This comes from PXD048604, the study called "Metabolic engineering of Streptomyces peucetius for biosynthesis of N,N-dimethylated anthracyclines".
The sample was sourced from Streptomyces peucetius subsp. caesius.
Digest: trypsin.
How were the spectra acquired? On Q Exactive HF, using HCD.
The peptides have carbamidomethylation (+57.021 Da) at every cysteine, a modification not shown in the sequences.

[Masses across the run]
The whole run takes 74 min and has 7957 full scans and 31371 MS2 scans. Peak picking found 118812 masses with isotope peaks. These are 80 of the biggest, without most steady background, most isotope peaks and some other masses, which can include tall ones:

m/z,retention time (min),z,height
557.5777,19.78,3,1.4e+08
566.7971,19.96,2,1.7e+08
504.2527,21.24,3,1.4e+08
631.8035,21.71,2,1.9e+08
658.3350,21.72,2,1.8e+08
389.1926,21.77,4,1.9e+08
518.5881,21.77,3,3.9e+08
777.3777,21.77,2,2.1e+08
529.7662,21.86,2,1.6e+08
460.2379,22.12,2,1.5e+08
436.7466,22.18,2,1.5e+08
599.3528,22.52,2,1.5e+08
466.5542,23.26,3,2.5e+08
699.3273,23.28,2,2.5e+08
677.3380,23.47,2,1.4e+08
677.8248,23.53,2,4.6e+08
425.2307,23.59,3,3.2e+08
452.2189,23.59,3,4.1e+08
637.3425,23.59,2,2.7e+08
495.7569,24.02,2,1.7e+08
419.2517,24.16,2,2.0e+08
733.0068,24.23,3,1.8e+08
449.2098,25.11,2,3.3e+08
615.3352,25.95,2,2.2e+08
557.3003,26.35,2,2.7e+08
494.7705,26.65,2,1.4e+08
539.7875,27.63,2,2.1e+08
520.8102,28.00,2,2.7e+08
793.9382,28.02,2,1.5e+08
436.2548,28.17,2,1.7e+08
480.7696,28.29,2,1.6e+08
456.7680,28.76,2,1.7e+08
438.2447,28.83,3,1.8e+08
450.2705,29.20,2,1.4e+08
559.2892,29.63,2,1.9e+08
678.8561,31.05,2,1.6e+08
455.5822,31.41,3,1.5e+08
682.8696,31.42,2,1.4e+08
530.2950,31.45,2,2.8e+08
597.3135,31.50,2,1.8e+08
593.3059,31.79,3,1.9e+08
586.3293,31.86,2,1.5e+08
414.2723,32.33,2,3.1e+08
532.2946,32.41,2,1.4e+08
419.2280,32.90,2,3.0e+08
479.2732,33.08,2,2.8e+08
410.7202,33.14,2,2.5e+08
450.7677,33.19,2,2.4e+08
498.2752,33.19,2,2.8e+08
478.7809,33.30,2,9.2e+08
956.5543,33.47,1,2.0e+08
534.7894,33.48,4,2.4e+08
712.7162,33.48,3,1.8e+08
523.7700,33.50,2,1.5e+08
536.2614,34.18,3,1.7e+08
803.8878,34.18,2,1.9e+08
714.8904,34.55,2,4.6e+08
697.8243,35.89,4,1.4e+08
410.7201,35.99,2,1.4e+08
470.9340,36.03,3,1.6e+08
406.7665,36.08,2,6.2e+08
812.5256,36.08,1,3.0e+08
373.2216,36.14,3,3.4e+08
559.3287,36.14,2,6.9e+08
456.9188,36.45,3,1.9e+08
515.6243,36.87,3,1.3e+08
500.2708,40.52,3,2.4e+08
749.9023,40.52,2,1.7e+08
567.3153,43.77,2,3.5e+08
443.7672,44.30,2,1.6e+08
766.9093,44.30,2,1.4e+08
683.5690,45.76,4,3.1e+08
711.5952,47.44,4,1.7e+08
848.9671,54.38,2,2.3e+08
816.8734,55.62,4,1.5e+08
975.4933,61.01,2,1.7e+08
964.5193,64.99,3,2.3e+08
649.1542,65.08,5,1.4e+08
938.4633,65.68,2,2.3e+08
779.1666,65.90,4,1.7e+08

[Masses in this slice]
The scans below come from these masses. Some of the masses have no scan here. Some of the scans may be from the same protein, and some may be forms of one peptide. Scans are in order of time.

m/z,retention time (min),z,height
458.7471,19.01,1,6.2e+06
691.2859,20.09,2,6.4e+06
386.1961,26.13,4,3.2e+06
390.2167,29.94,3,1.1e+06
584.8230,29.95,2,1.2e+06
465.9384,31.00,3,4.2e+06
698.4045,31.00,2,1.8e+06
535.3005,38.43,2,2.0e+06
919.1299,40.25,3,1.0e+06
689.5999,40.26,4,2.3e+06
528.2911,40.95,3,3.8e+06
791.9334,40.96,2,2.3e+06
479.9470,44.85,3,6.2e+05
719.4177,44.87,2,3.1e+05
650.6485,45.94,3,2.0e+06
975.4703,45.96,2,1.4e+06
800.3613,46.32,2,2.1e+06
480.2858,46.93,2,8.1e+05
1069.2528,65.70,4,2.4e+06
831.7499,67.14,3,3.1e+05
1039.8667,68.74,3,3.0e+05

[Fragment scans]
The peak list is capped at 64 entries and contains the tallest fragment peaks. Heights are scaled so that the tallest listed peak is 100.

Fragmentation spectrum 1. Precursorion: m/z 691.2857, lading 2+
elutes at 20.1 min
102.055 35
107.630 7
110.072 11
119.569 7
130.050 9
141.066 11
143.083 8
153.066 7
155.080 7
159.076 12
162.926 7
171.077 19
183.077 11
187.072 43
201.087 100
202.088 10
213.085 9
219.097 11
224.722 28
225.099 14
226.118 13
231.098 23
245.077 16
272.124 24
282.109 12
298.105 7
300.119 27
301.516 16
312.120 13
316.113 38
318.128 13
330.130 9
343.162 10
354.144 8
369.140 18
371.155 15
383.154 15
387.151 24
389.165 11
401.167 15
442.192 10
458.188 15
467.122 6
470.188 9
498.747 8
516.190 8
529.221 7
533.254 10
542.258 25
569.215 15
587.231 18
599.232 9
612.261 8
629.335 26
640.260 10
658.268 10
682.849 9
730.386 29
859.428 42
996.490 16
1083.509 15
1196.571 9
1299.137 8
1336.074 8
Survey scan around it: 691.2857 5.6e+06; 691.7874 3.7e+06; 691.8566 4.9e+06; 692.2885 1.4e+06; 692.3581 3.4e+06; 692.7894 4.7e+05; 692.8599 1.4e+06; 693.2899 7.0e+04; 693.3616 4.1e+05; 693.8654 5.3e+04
Shortlist:
1. ADEAEAASTESTEA, confident, 99%
Fragment ions: 102.055 (E immonium), 159.076 (a(2)), 187.072 (b(2)), 201.087 (y(2)-18), 219.097 (y(2)), 272.124 (AEA internal), 298.105 (b(3)-18), 300.119 (STE-18 internal), 312.120 (EAE-18 internal), 316.113 (b(3)), 318.128 (STE internal), 330.130 (EAE internal), 343.162 (AEAA internal), 369.140 (b(4)-18), 387.151 (b(4)), 389.165 (y(4)-18), 401.167 (EAEA internal), 516.190 (b(5)), 569.215 (b(6)-18), 587.231 (b(6)), 640.260 (b(7)-18), 658.268 (b(7))

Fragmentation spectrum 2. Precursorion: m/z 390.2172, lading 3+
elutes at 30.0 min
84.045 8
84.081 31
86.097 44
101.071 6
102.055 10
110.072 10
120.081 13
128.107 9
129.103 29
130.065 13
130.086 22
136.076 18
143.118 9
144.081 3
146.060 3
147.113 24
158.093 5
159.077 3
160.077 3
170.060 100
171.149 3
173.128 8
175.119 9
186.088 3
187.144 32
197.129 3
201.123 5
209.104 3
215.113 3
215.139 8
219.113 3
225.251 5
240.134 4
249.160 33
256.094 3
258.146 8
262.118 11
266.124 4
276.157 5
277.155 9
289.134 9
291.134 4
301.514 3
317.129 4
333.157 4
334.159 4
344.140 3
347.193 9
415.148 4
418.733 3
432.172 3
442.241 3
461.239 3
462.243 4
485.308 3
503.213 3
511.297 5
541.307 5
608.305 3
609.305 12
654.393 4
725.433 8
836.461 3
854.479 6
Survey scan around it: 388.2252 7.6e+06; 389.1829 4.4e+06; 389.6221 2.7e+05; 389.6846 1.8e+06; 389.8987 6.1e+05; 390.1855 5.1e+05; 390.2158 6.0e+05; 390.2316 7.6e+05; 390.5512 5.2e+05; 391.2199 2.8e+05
Shortlist:
1. AGLDSAIVHASK, fairly confident, 90%
Fragment ions: 84.081 (K-17 immonium), 86.097 (L/I immonium), 101.071 (a(2)), 110.072 (H immonium), 129.103 (y(1)-18), 130.086 (y(1)-17), 147.113 (y(1)), 442.241 (y(4)), 541.307 (y(5)), 654.393 (y(6)), 725.433 (y(7))

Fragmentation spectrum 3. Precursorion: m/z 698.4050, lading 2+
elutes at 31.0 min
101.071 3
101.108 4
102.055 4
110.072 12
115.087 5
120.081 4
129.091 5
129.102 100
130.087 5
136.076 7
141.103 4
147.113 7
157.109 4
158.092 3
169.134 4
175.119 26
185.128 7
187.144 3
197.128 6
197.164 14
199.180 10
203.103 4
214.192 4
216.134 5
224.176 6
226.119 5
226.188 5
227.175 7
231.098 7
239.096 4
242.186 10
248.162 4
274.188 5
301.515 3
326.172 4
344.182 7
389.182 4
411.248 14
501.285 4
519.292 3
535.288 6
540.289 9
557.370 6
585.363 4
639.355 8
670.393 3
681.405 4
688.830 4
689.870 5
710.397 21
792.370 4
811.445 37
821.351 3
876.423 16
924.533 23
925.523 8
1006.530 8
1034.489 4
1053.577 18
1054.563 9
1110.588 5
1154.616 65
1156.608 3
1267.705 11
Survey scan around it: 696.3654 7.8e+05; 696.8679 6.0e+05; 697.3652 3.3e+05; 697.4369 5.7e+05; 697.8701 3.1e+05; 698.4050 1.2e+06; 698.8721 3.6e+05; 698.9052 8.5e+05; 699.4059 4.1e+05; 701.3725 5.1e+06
Shortlist:
1. KITELTAVEHVR, confident, 99%
Fragment ions: 101.108 (a(1)), 102.055 (E immonium), 110.072 (H immonium), 157.109 (y(1)-18), 158.092 (y(1)-17), 175.119 (y(1)), 203.103 (TE-28 internal), 214.192 (a(2)), 224.176 (b(2)-18), 231.098 (TE internal), 242.186 (b(2)), 274.188 (y(2)), 326.172 (ITE-18 internal), 344.182 (ITE internal), 411.248 (y(3)), 540.289 (y(4)), 557.370 (a(5)), 585.363 (b(5)), 639.355 (y(5)), 710.397 (y(6)), 811.445 (y(7)), 924.533 (y(8)), 1053.577 (y(9)), 1154.616 (y(10)), 1267.705 (y(11))

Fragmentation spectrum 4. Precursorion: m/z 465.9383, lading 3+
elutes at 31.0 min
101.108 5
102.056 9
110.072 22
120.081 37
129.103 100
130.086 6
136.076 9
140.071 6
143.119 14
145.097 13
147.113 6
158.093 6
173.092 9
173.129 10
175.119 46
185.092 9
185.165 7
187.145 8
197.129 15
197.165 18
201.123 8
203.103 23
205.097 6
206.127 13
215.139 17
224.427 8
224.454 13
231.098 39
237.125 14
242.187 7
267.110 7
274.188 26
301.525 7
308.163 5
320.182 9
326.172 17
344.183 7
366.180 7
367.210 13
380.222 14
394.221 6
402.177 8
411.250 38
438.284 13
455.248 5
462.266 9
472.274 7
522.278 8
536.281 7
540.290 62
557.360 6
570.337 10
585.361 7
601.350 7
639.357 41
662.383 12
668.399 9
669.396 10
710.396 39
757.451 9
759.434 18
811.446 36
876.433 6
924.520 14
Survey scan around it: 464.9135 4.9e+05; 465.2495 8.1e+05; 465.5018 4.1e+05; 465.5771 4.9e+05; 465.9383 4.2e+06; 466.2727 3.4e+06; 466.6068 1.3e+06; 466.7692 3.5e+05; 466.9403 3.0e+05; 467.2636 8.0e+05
The same neutral mass as scan 3, at another charge and at about the same time. Recurring here: scan 3's y(1), y(2), y(3), y(4), y(5), y(6), y(7) and y(8).
Shortlist:
1. KITELTAVEHVR, confident, 99%
Fragment ions: 101.108 (a(1)), 102.056 (E immonium), 110.072 (H immonium), 145.097 (TA-28 internal), 158.093 (y(1)-17), 173.092 (TA internal), 175.119 (y(1)), 187.145 (IT-28 internal), 197.129 (IT-18 internal), 203.103 (TE-28 internal), 206.127 (y(3)^2+), 215.139 (IT internal), 231.098 (TE internal), 242.187 (b(2)), 267.110 (EH internal), 274.188 (y(2)), 320.182 (y(5)^2+), 326.172 (ITE-18 internal), 344.183 (ITE internal), 366.180 (VEH internal), 394.221 (y(3)-17), 411.250 (y(3)), 455.248 (b(4)-17), 472.274 (b(4)), 522.278 (y(4)-18), 540.290 (y(4)), 585.361 (b(5)), 639.357 (y(5)), 668.399 (b(6)-18), 710.396 (y(6)), 757.451 (b(7)), 811.446 (y(7)), 924.520 (y(8))

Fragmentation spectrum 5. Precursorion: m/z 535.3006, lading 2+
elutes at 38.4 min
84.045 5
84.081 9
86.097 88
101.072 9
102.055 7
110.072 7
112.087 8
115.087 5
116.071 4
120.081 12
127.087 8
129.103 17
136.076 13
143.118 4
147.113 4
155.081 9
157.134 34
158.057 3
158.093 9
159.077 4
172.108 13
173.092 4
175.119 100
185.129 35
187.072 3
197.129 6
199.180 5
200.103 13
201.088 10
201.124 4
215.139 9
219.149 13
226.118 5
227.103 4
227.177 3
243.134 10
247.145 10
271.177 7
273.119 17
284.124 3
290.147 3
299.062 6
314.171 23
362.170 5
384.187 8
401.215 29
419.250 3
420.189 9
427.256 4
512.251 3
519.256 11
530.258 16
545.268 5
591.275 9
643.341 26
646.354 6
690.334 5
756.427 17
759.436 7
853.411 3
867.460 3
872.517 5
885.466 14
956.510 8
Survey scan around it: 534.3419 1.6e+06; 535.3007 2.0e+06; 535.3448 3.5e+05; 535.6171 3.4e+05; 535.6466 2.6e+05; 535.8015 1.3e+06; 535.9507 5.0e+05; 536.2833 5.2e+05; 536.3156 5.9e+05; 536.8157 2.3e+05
Shortlist:
1. IAELLEPER, confident, 99%
Fragment ions: 84.045 (E-18 immonium), 86.097 (L/I immonium), 102.055 (E immonium), 112.087 (R-17 immonium), 157.134 (a(2)), 158.093 (y(1)-17), 173.092 (AE-28 internal), 175.119 (y(1)), 185.129 (b(2)), 199.180 (LL-28 internal), 201.088 (AE internal), 215.139 (EL-28 internal), 227.103 (EP internal), 227.177 (LL internal), 243.134 (EL internal), 314.171 (b(3)), 384.187 (y(3)-17), 401.215 (y(3)), 427.256 (b(4)), 512.251 (y(4)-18), 530.258 (y(4)), 643.341 (y(5)), 756.427 (y(6)), 867.460 (y(7)-18), 885.466 (y(7)), 956.510 (y(8))

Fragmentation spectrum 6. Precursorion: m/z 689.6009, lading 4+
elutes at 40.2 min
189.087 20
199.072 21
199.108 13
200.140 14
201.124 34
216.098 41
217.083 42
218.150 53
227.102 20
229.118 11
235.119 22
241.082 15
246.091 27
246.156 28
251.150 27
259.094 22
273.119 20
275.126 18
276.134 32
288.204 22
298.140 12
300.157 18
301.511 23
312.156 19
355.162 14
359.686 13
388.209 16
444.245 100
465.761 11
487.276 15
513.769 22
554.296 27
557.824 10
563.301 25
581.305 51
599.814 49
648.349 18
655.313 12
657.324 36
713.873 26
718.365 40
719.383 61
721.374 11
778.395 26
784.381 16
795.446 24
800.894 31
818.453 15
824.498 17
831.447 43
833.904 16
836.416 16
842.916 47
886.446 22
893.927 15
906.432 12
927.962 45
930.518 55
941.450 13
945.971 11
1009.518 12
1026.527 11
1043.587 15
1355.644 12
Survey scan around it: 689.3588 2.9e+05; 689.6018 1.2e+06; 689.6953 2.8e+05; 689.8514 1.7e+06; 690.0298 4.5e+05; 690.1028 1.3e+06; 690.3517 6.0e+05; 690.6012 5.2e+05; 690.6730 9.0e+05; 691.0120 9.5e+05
Shortlist:
1. LSEEFQLHPEQSTDAIVIHHPEAK, fairly confident, 90%
Fragment ions: 200.140 (y(2)-18), 201.124 (b(2)), 218.150 (y(2)), 298.140 (PEA internal), 300.157 (DAI internal), 312.156 (b(3)-18), 355.162 (PEQ internal), 359.686 (y(6)^2+), 388.209 (IHH internal), 444.245 (y(4)), 465.761 (y(8)^2+), 487.276 (VIHH internal), 557.824 (y(10)^2+), 563.301 (y(5)-18), 581.305 (y(5)), 718.365 (y(6)), 831.447 (y(7)), 886.446 (y(16)^2+), 930.518 (y(8)), 945.971 (y(17)-18^2+)

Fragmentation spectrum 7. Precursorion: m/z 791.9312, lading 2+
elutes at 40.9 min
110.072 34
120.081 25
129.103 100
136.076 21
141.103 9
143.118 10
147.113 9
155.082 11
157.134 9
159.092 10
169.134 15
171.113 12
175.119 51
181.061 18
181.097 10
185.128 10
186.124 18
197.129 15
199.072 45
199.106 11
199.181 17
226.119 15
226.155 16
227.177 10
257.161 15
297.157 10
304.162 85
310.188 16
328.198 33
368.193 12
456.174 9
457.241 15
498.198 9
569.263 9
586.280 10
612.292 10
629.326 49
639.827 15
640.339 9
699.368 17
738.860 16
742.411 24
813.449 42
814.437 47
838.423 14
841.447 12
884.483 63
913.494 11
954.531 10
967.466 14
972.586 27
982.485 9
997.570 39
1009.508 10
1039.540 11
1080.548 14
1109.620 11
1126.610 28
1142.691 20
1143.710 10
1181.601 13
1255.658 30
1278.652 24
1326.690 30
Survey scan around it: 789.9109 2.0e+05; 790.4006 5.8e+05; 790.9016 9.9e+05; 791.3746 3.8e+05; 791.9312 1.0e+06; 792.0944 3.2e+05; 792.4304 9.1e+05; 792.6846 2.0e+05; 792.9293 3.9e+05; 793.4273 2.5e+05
Shortlist:
1. AGKAEELAALPLDER, confident, 99%
Fragment ions: 157.134 (LA-28 internal), 175.119 (y(1)), 185.128 (LA internal), 186.124 (GK internal), 257.161 (b(3)), 304.162 (y(2)), 310.188 (b(4)-18), 328.198 (b(4)), 457.241 (b(5)), 586.280 (b(6)), 629.326 (y(5)), 699.368 (b(7)), 742.411 (y(6)), 813.449 (y(7)), 841.447 (b(9)), 884.483 (y(8)), 954.531 (b(10)), 997.570 (y(9)), 1126.610 (y(10)), 1255.658 (y(11)), 1326.690 (y(12))

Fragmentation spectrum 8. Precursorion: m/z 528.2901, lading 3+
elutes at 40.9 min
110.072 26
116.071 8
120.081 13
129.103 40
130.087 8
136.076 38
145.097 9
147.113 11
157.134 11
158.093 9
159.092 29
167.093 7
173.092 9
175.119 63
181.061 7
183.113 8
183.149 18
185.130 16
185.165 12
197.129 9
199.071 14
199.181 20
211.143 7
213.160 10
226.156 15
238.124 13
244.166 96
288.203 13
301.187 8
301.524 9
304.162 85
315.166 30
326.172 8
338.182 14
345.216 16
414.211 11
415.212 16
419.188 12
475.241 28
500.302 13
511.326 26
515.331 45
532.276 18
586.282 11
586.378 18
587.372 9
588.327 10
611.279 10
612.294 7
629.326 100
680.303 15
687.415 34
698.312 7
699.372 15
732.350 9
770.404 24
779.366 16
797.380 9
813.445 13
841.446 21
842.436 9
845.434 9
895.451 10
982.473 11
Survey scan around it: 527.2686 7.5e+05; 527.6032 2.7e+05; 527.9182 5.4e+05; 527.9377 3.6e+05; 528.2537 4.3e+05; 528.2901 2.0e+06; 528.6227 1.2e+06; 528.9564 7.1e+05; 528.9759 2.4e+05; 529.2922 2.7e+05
Same neutral mass as scan 7, in a different charge state and at about the same time. Shared peaks include scan 7's b(6), b(7), b(9), y(1), y(2), y(5) and y(7).
Shortlist:
1. AGKAEELAALPLDER, confident, 99%
Fragment ions: 120.081 (b(3)-18^2+), 158.093 (y(1)-17), 175.119 (y(1)), 304.162 (y(2)), 315.166 (y(5)^2+), 326.172 (PLD internal), 419.188 (y(3)), 532.276 (y(4)), 586.282 (b(6)), 612.294 (y(5)-17), 629.326 (y(5)), 699.372 (b(7)), 770.404 (b(8)), 813.445 (y(7)), 841.446 (b(9))

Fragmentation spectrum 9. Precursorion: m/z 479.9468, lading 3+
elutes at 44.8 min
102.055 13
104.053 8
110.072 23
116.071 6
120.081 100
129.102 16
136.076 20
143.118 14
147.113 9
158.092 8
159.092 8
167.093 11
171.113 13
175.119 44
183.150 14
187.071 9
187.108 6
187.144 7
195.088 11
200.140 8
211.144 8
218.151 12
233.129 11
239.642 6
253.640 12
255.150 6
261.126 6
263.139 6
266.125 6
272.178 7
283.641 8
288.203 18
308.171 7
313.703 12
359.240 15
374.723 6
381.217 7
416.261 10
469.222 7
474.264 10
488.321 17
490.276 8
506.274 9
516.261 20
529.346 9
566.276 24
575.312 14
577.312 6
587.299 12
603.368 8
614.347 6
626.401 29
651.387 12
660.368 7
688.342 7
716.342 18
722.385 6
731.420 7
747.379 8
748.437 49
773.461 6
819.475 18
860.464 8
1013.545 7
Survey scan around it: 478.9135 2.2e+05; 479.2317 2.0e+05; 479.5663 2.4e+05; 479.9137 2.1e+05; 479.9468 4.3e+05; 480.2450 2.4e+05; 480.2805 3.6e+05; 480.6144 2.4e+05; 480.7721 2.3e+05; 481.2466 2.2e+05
Shortlist:
1. LPTLGHAPYTVLR, confident, 99%
Fragment ions: 110.072 (H immonium), 136.076 (Y immonium), 158.092 (y(1)-17), 175.119 (y(1)), 183.150 (a(2)), 211.144 (b(2)), 266.125 (GHA internal), 288.203 (y(2)), 308.171 (LGH internal), 374.723 (y(6)^2+), 469.222 (HAPY internal), 474.264 (p-17^3+), 488.321 (y(4)), 506.274 (PTLGH internal), 577.312 (PTLGHA internal), 614.347 (y(11)^2+), 651.387 (y(5)), 731.420 (y(6)-17), 748.437 (y(6)), 819.475 (y(7)), 1013.545 (y(9))

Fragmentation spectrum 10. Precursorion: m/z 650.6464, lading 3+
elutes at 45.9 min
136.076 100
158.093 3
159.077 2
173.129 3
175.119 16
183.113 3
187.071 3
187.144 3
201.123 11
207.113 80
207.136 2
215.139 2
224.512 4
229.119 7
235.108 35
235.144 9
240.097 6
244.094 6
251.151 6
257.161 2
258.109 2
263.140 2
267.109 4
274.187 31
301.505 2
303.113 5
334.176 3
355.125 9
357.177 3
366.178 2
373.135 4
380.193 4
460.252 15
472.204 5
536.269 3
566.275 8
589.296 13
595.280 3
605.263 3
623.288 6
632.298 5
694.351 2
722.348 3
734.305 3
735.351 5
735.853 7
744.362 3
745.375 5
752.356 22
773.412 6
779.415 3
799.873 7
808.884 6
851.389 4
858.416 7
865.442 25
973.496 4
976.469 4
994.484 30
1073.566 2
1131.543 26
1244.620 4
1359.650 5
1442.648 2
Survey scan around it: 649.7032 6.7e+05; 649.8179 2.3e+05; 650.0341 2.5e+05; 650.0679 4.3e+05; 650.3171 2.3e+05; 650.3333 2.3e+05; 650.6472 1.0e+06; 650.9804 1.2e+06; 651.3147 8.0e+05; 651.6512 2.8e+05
Shortlist:
1. AYVEQDLHELYEGEVR, confident, 99%
Fragment ions: 136.076 (Y immonium), 158.093 (y(1)-17), 159.077 (EG-28 internal), 175.119 (y(1)), 187.071 (EG internal), 201.123 (VE-28 internal), 207.113 (a(2)), 229.119 (VE internal), 235.108 (b(2)), 235.144 (YV-28 internal), 240.097 (EQ-18 internal), 244.094 (QD internal), 251.151 (LH internal), 257.161 (y(2)-17), 258.109 (EQ internal), 263.140 (YV internal), 267.109 (HE internal), 274.187 (y(2)), 334.176 (b(3)), 355.125 (EQD-18 internal), 357.177 (VEQ internal), 366.178 (DLH internal), 373.135 (EQD internal), 380.193 (LHE internal), 460.252 (y(4)), 472.204 (VEQD internal), 566.275 (y(9)^2+), 589.296 (y(5)), 735.351 (y(12)-18^2+), 735.853 (y(12)-17^2+), 744.362 (y(12)^2+), 752.356 (y(6)), 799.873 (y(13)-18^2+), 808.884 (y(13)^2+), 858.416 (y(14)^2+), 865.442 (y(7)), 976.469 (y(8)-18), 994.484 (y(8)), 1131.543 (y(9)), 1244.620 (y(10)), 1359.650 (y(11))

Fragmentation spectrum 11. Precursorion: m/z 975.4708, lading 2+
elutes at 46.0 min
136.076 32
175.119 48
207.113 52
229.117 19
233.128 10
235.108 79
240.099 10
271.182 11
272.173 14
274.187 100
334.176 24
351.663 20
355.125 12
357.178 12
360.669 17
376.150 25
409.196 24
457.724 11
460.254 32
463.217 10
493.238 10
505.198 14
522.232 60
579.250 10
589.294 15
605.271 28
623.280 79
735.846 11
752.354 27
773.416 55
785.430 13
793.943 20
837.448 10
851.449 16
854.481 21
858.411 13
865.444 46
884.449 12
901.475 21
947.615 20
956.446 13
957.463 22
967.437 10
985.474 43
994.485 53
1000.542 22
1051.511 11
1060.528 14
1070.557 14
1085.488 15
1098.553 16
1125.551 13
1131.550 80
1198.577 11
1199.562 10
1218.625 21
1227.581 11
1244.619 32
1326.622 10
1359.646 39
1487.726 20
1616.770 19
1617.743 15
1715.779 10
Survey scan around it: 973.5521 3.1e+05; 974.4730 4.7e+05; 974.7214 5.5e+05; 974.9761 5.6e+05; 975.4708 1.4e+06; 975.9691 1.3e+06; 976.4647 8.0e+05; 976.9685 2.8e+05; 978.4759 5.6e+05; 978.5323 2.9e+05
The same neutral mass as scan 10, at another charge and at about the same time. The peaks in common include that scan's y(5), y(6), y(7), y(8), y(9), y(10), y(11) and y(14)^2+.
Shortlist:
1. AYVEQDLHELYEGEVR, confident, 99%
Fragment ions: 136.076 (Y immonium), 175.119 (y(1)), 207.113 (a(2)), 229.117 (VE internal), 235.108 (b(2)), 274.187 (y(2)), 334.176 (b(3)), 357.178 (VEQ internal), 460.254 (y(4)), 463.217 (b(4)), 589.294 (y(5)), 735.846 (y(12)-17^2+), 752.354 (y(6)), 858.411 (y(14)^2+), 865.444 (y(7)), 956.446 (b(8)), 994.485 (y(8)), 1085.488 (b(9)), 1131.550 (y(9)), 1198.577 (b(10)), 1227.581 (y(10)-17), 1244.619 (y(10)), 1359.646 (y(11)), 1487.726 (y(12)), 1616.770 (y(13))

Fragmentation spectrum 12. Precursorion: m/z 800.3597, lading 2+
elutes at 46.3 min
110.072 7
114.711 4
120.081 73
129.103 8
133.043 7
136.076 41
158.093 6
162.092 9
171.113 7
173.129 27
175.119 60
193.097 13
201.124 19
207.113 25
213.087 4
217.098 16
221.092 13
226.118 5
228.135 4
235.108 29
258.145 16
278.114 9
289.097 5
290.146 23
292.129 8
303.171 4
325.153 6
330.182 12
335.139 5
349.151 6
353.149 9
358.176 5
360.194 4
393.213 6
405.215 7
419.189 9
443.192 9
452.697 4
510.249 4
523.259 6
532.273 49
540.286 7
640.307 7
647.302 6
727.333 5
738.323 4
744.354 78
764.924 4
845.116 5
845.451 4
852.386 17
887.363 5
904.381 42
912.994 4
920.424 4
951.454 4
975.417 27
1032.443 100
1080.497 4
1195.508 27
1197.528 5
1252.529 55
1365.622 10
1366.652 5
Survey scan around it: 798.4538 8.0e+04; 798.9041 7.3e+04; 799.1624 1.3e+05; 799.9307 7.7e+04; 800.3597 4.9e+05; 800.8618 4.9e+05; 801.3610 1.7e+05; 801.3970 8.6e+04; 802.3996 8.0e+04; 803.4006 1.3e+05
Shortlist:
1. FSLGYGACPDLEDR, confident, 99%
Fragment ions: 120.081 (F immonium), 133.043 (C(cam) immonium), 136.076 (Y immonium), 158.093 (y(1)-17), 171.113 (LG internal), 173.129 (SL-28 internal), 175.119 (y(1)), 193.097 (GY-28 internal), 201.124 (SL internal), 207.113 (a(2)), 213.087 (PD internal), 217.098 (b(2)-18), 221.092 (GY internal), 235.108 (b(2)), 258.145 (SLG internal), 278.114 (GYG internal), 289.097 (GAC internal), 290.146 (y(2)), 292.129 (YGA internal), 330.182 (b(3)-18), 349.151 (GYGA internal), 405.215 (b(4)), 419.189 (y(3)), 452.697 (y(7)^2+), 532.273 (y(4)), 647.302 (y(5)), 727.333 (y(6)-17), 744.354 (y(6)), 887.363 (y(7)-17), 904.381 (y(7)), 975.417 (y(8)), 1032.443 (y(9)), 1195.508 (y(10)), 1252.529 (y(11)), 1365.622 (y(12))

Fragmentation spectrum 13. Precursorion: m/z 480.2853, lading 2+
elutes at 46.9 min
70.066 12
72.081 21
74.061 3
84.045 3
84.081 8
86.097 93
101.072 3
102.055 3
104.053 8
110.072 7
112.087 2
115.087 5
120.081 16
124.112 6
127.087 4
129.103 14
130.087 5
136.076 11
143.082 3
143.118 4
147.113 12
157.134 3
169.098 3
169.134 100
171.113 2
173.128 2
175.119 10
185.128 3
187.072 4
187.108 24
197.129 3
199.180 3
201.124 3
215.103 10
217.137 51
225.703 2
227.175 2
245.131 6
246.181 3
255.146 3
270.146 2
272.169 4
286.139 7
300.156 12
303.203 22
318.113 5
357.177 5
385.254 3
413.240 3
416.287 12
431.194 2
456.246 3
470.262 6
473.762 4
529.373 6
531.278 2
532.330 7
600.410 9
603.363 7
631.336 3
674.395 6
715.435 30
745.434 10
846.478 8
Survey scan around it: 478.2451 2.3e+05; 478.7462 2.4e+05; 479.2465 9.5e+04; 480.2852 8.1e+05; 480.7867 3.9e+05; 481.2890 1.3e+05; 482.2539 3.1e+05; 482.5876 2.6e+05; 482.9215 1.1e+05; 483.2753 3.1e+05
Shortlist:
1. LMDALIGVK, confident, 99%
Fragment ions: 72.081 (V immonium), 84.081 (K-17 immonium), 86.097 (L/I immonium), 104.053 (M immonium), 129.103 (y(1)-18), 130.087 (y(1)-17), 143.118 (IG-28 internal), 147.113 (y(1)), 157.134 (AL-28 internal), 171.113 (IG internal), 185.128 (AL internal), 187.072 (DA internal), 199.180 (LI-28 internal), 217.137 (a(2)), 227.175 (LI internal), 245.131 (b(2)), 246.181 (y(2)), 300.156 (DAL internal), 303.203 (y(3)), 318.113 (MDA internal), 413.240 (DALI internal), 416.287 (y(4)), 431.194 (b(4)), 529.373 (y(5)), 600.410 (y(6)), 715.435 (y(7)), 846.478 (y(8))

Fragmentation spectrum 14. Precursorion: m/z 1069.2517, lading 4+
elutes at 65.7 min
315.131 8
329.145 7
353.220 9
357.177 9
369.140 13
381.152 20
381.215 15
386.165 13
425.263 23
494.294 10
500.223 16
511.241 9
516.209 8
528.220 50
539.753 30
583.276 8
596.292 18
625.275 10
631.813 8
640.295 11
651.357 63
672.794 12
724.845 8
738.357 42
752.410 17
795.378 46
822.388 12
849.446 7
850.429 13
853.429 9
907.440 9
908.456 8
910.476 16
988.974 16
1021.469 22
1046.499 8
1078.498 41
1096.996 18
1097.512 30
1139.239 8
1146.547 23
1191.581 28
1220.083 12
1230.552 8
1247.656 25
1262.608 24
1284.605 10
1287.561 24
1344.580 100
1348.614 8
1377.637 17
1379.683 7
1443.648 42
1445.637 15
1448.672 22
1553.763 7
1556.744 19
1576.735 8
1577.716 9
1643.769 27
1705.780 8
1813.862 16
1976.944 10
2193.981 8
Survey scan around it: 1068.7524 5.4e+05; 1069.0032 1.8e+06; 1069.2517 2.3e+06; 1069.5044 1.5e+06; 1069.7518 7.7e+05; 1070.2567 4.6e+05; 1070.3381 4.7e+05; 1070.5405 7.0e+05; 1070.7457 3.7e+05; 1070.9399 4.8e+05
Shortlist:
1. DGAHFPLGPEGLADAQEQFVTDYGLSLVGGCCGTTPEHLR picked at isotope +2, leaning, 80%
2. DGAHFPLGPEGLADAQEQ(deam)FVTDYGLSLVGGCCGTTPEHLR picked at isotope +1, doubtful, 15%
Either deamidation, or the instrument picked a heavier isotope.
Fragment ions for the first candidate: 315.131 (DAQ internal), 329.145 (AQE internal), 357.177 (GLAD internal), 381.152 (b(4)), 386.165 (QEQ internal), 425.263 (y(3)), 500.223 (a(5)), 511.241 (b(10)^2+), 528.220 (b(5)), 539.753 (b(11)^2+), 583.276 (PEGLAD internal), 596.292 (b(12)^2+), 625.275 (b(6)), 631.813 (b(13)^2+), 651.357 (y(5)), 672.794 (y(12)^2+), 724.845 (b(15)^2+), 738.357 (b(7)), 752.410 (y(6)), 795.378 (b(8)), 822.388 (y(15)^2+), 907.440 (y(17)^2+), 910.476 (y(8)), 988.974 (y(18)^2+), 1021.469 (b(10)), 1046.499 (y(19)^2+), 1078.498 (b(11)), 1096.996 (y(20)^2+), 1146.547 (y(21)^2+), 1191.581 (b(12)), 1220.083 (y(22)^2+), 1230.552 (y(10)), 1262.608 (b(13)), 1287.561 (y(11)), 1344.580 (y(12)), 1348.614 (y(24)^2+), 1377.637 (b(14)), 1443.648 (y(13)), 1448.672 (b(15)), 1556.744 (y(14)), 1576.735 (b(16)), 1643.769 (y(15)), 1705.780 (b(17)), 1813.862 (y(17)), 1976.944 (y(18))

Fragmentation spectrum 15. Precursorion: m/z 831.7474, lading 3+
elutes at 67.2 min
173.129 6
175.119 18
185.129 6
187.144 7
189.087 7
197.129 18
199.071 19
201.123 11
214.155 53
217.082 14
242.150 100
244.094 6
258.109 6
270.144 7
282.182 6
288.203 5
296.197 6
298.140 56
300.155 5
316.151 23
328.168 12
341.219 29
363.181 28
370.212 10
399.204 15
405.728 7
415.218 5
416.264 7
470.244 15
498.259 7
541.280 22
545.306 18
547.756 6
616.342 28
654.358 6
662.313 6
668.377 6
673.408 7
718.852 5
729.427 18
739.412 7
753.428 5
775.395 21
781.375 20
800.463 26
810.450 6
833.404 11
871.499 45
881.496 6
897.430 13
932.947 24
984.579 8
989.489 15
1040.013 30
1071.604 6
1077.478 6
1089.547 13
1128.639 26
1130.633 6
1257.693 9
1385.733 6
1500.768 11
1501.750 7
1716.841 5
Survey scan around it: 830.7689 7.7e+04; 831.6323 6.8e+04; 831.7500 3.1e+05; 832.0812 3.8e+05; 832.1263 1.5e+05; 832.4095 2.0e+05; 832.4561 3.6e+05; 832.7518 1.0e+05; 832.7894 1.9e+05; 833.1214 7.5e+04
Shortlist:
1. DTVVTLAEDLLQTPTDFRDMGR, confident, 99%
Fragment ions: 175.119 (y(1)), 189.087 (a(2)), 199.071 (b(2)-18), 217.082 (b(2)), 298.140 (b(3)-18), 300.155 (TPT internal), 316.151 (b(3)), 363.181 (y(3)), 415.218 (b(4)), 498.259 (b(5)-18), 547.756 (y(9)^2+), 662.313 (y(11)^2+), 718.852 (y(12)^2+), 775.395 (y(13)^2+), 781.375 (y(6)), 897.430 (y(15)^2+), 932.947 (y(16)^2+), 989.489 (y(17)^2+), 1040.013 (y(18)^2+), 1077.478 (y(9)-17), 1089.547 (y(19)^2+)

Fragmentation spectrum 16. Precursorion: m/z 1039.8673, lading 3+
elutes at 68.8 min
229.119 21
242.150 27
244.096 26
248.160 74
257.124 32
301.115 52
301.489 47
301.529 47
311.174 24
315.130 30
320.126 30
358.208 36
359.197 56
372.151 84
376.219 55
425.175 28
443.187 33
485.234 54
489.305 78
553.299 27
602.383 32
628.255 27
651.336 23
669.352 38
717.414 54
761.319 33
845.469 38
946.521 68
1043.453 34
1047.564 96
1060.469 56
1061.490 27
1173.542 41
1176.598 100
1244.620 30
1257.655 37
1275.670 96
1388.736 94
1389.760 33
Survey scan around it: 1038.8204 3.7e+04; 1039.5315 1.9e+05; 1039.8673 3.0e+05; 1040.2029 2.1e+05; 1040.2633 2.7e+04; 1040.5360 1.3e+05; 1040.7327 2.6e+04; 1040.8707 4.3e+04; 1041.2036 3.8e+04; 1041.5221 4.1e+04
Shortlist:
1. DGFQQNAEGLIAGGADALLVETTQDLLQTK picked at isotope +1, confident, 99%
Fragment ions: 229.119 (VE internal), 242.150 (LQ internal), 248.160 (y(2)), 257.124 (QQ internal), 301.115 (GGAD internal), 315.130 (NAE internal), 320.126 (b(3)), 358.208 (y(3)-18), 359.197 (y(3)-17), 372.151 (NAEG internal), 376.219 (y(3)), 443.187 (QNAE internal), 489.305 (y(4)), 602.383 (y(5)), 717.414 (y(6)), 761.319 (b(7)), 845.469 (y(7)), 946.521 (y(8)), 1043.453 (b(10)-17), 1047.564 (y(9)), 1060.469 (b(10)), 1173.542 (b(11)), 1176.598 (y(10)), 1257.655 (y(11)-18), 1275.670 (y(11)), 1388.736 (y(12))

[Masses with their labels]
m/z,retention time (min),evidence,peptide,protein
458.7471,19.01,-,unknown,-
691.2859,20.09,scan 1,ADEAEAASTESTEA,-
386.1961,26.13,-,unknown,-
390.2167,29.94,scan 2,AGLDSAIVHASK,metH
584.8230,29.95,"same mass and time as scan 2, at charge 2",AGLDSAIVHASK,metH
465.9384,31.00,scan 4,KITELTAVEHVR,-
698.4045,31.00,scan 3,KITELTAVEHVR,-
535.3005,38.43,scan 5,IAELLEPER,metH
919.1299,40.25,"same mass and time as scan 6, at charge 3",LSEEFQLHPEQSTDAIVIHHPEAK,metH
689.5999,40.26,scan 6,LSEEFQLHPEQSTDAIVIHHPEAK,metH
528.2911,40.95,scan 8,AGKAEELAALPLDER,metH
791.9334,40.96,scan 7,AGKAEELAALPLDER,metH
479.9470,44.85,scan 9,LPTLGHAPYTVLR,metH
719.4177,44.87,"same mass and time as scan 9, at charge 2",LPTLGHAPYTVLR,metH
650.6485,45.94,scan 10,AYVEQDLHELYEGEVR,metH
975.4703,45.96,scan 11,AYVEQDLHELYEGEVR,metH
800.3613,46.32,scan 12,FSLGYGACPDLEDR,metH
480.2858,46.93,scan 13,LMDALIGVK,metH
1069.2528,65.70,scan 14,DGAHFPLGPEGLADAQEQFVTDYGLSLVGGCCGTTPEHLR picked at isotope +2 (uncertain),metH
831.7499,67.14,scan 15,DTVVTLAEDLLQTPTDFRDMGR,-
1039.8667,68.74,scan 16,DGFQQNAEGLIAGGADALLVETTQDLLQTK picked at isotope +1,metH

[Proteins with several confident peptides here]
- Scans 2, 5, 6, 7, 8, 9, 10, 11, 12, 13, 14 and 16: 10 peptides of Methionine synthase (metH, A0ABY6I2M6). These scans cover residues 139-181, 273-312, 581-592, 639-653, 830-845, 856-864, 1113-1126, 1129-1137 and 1142-1165 of its 1170 residues.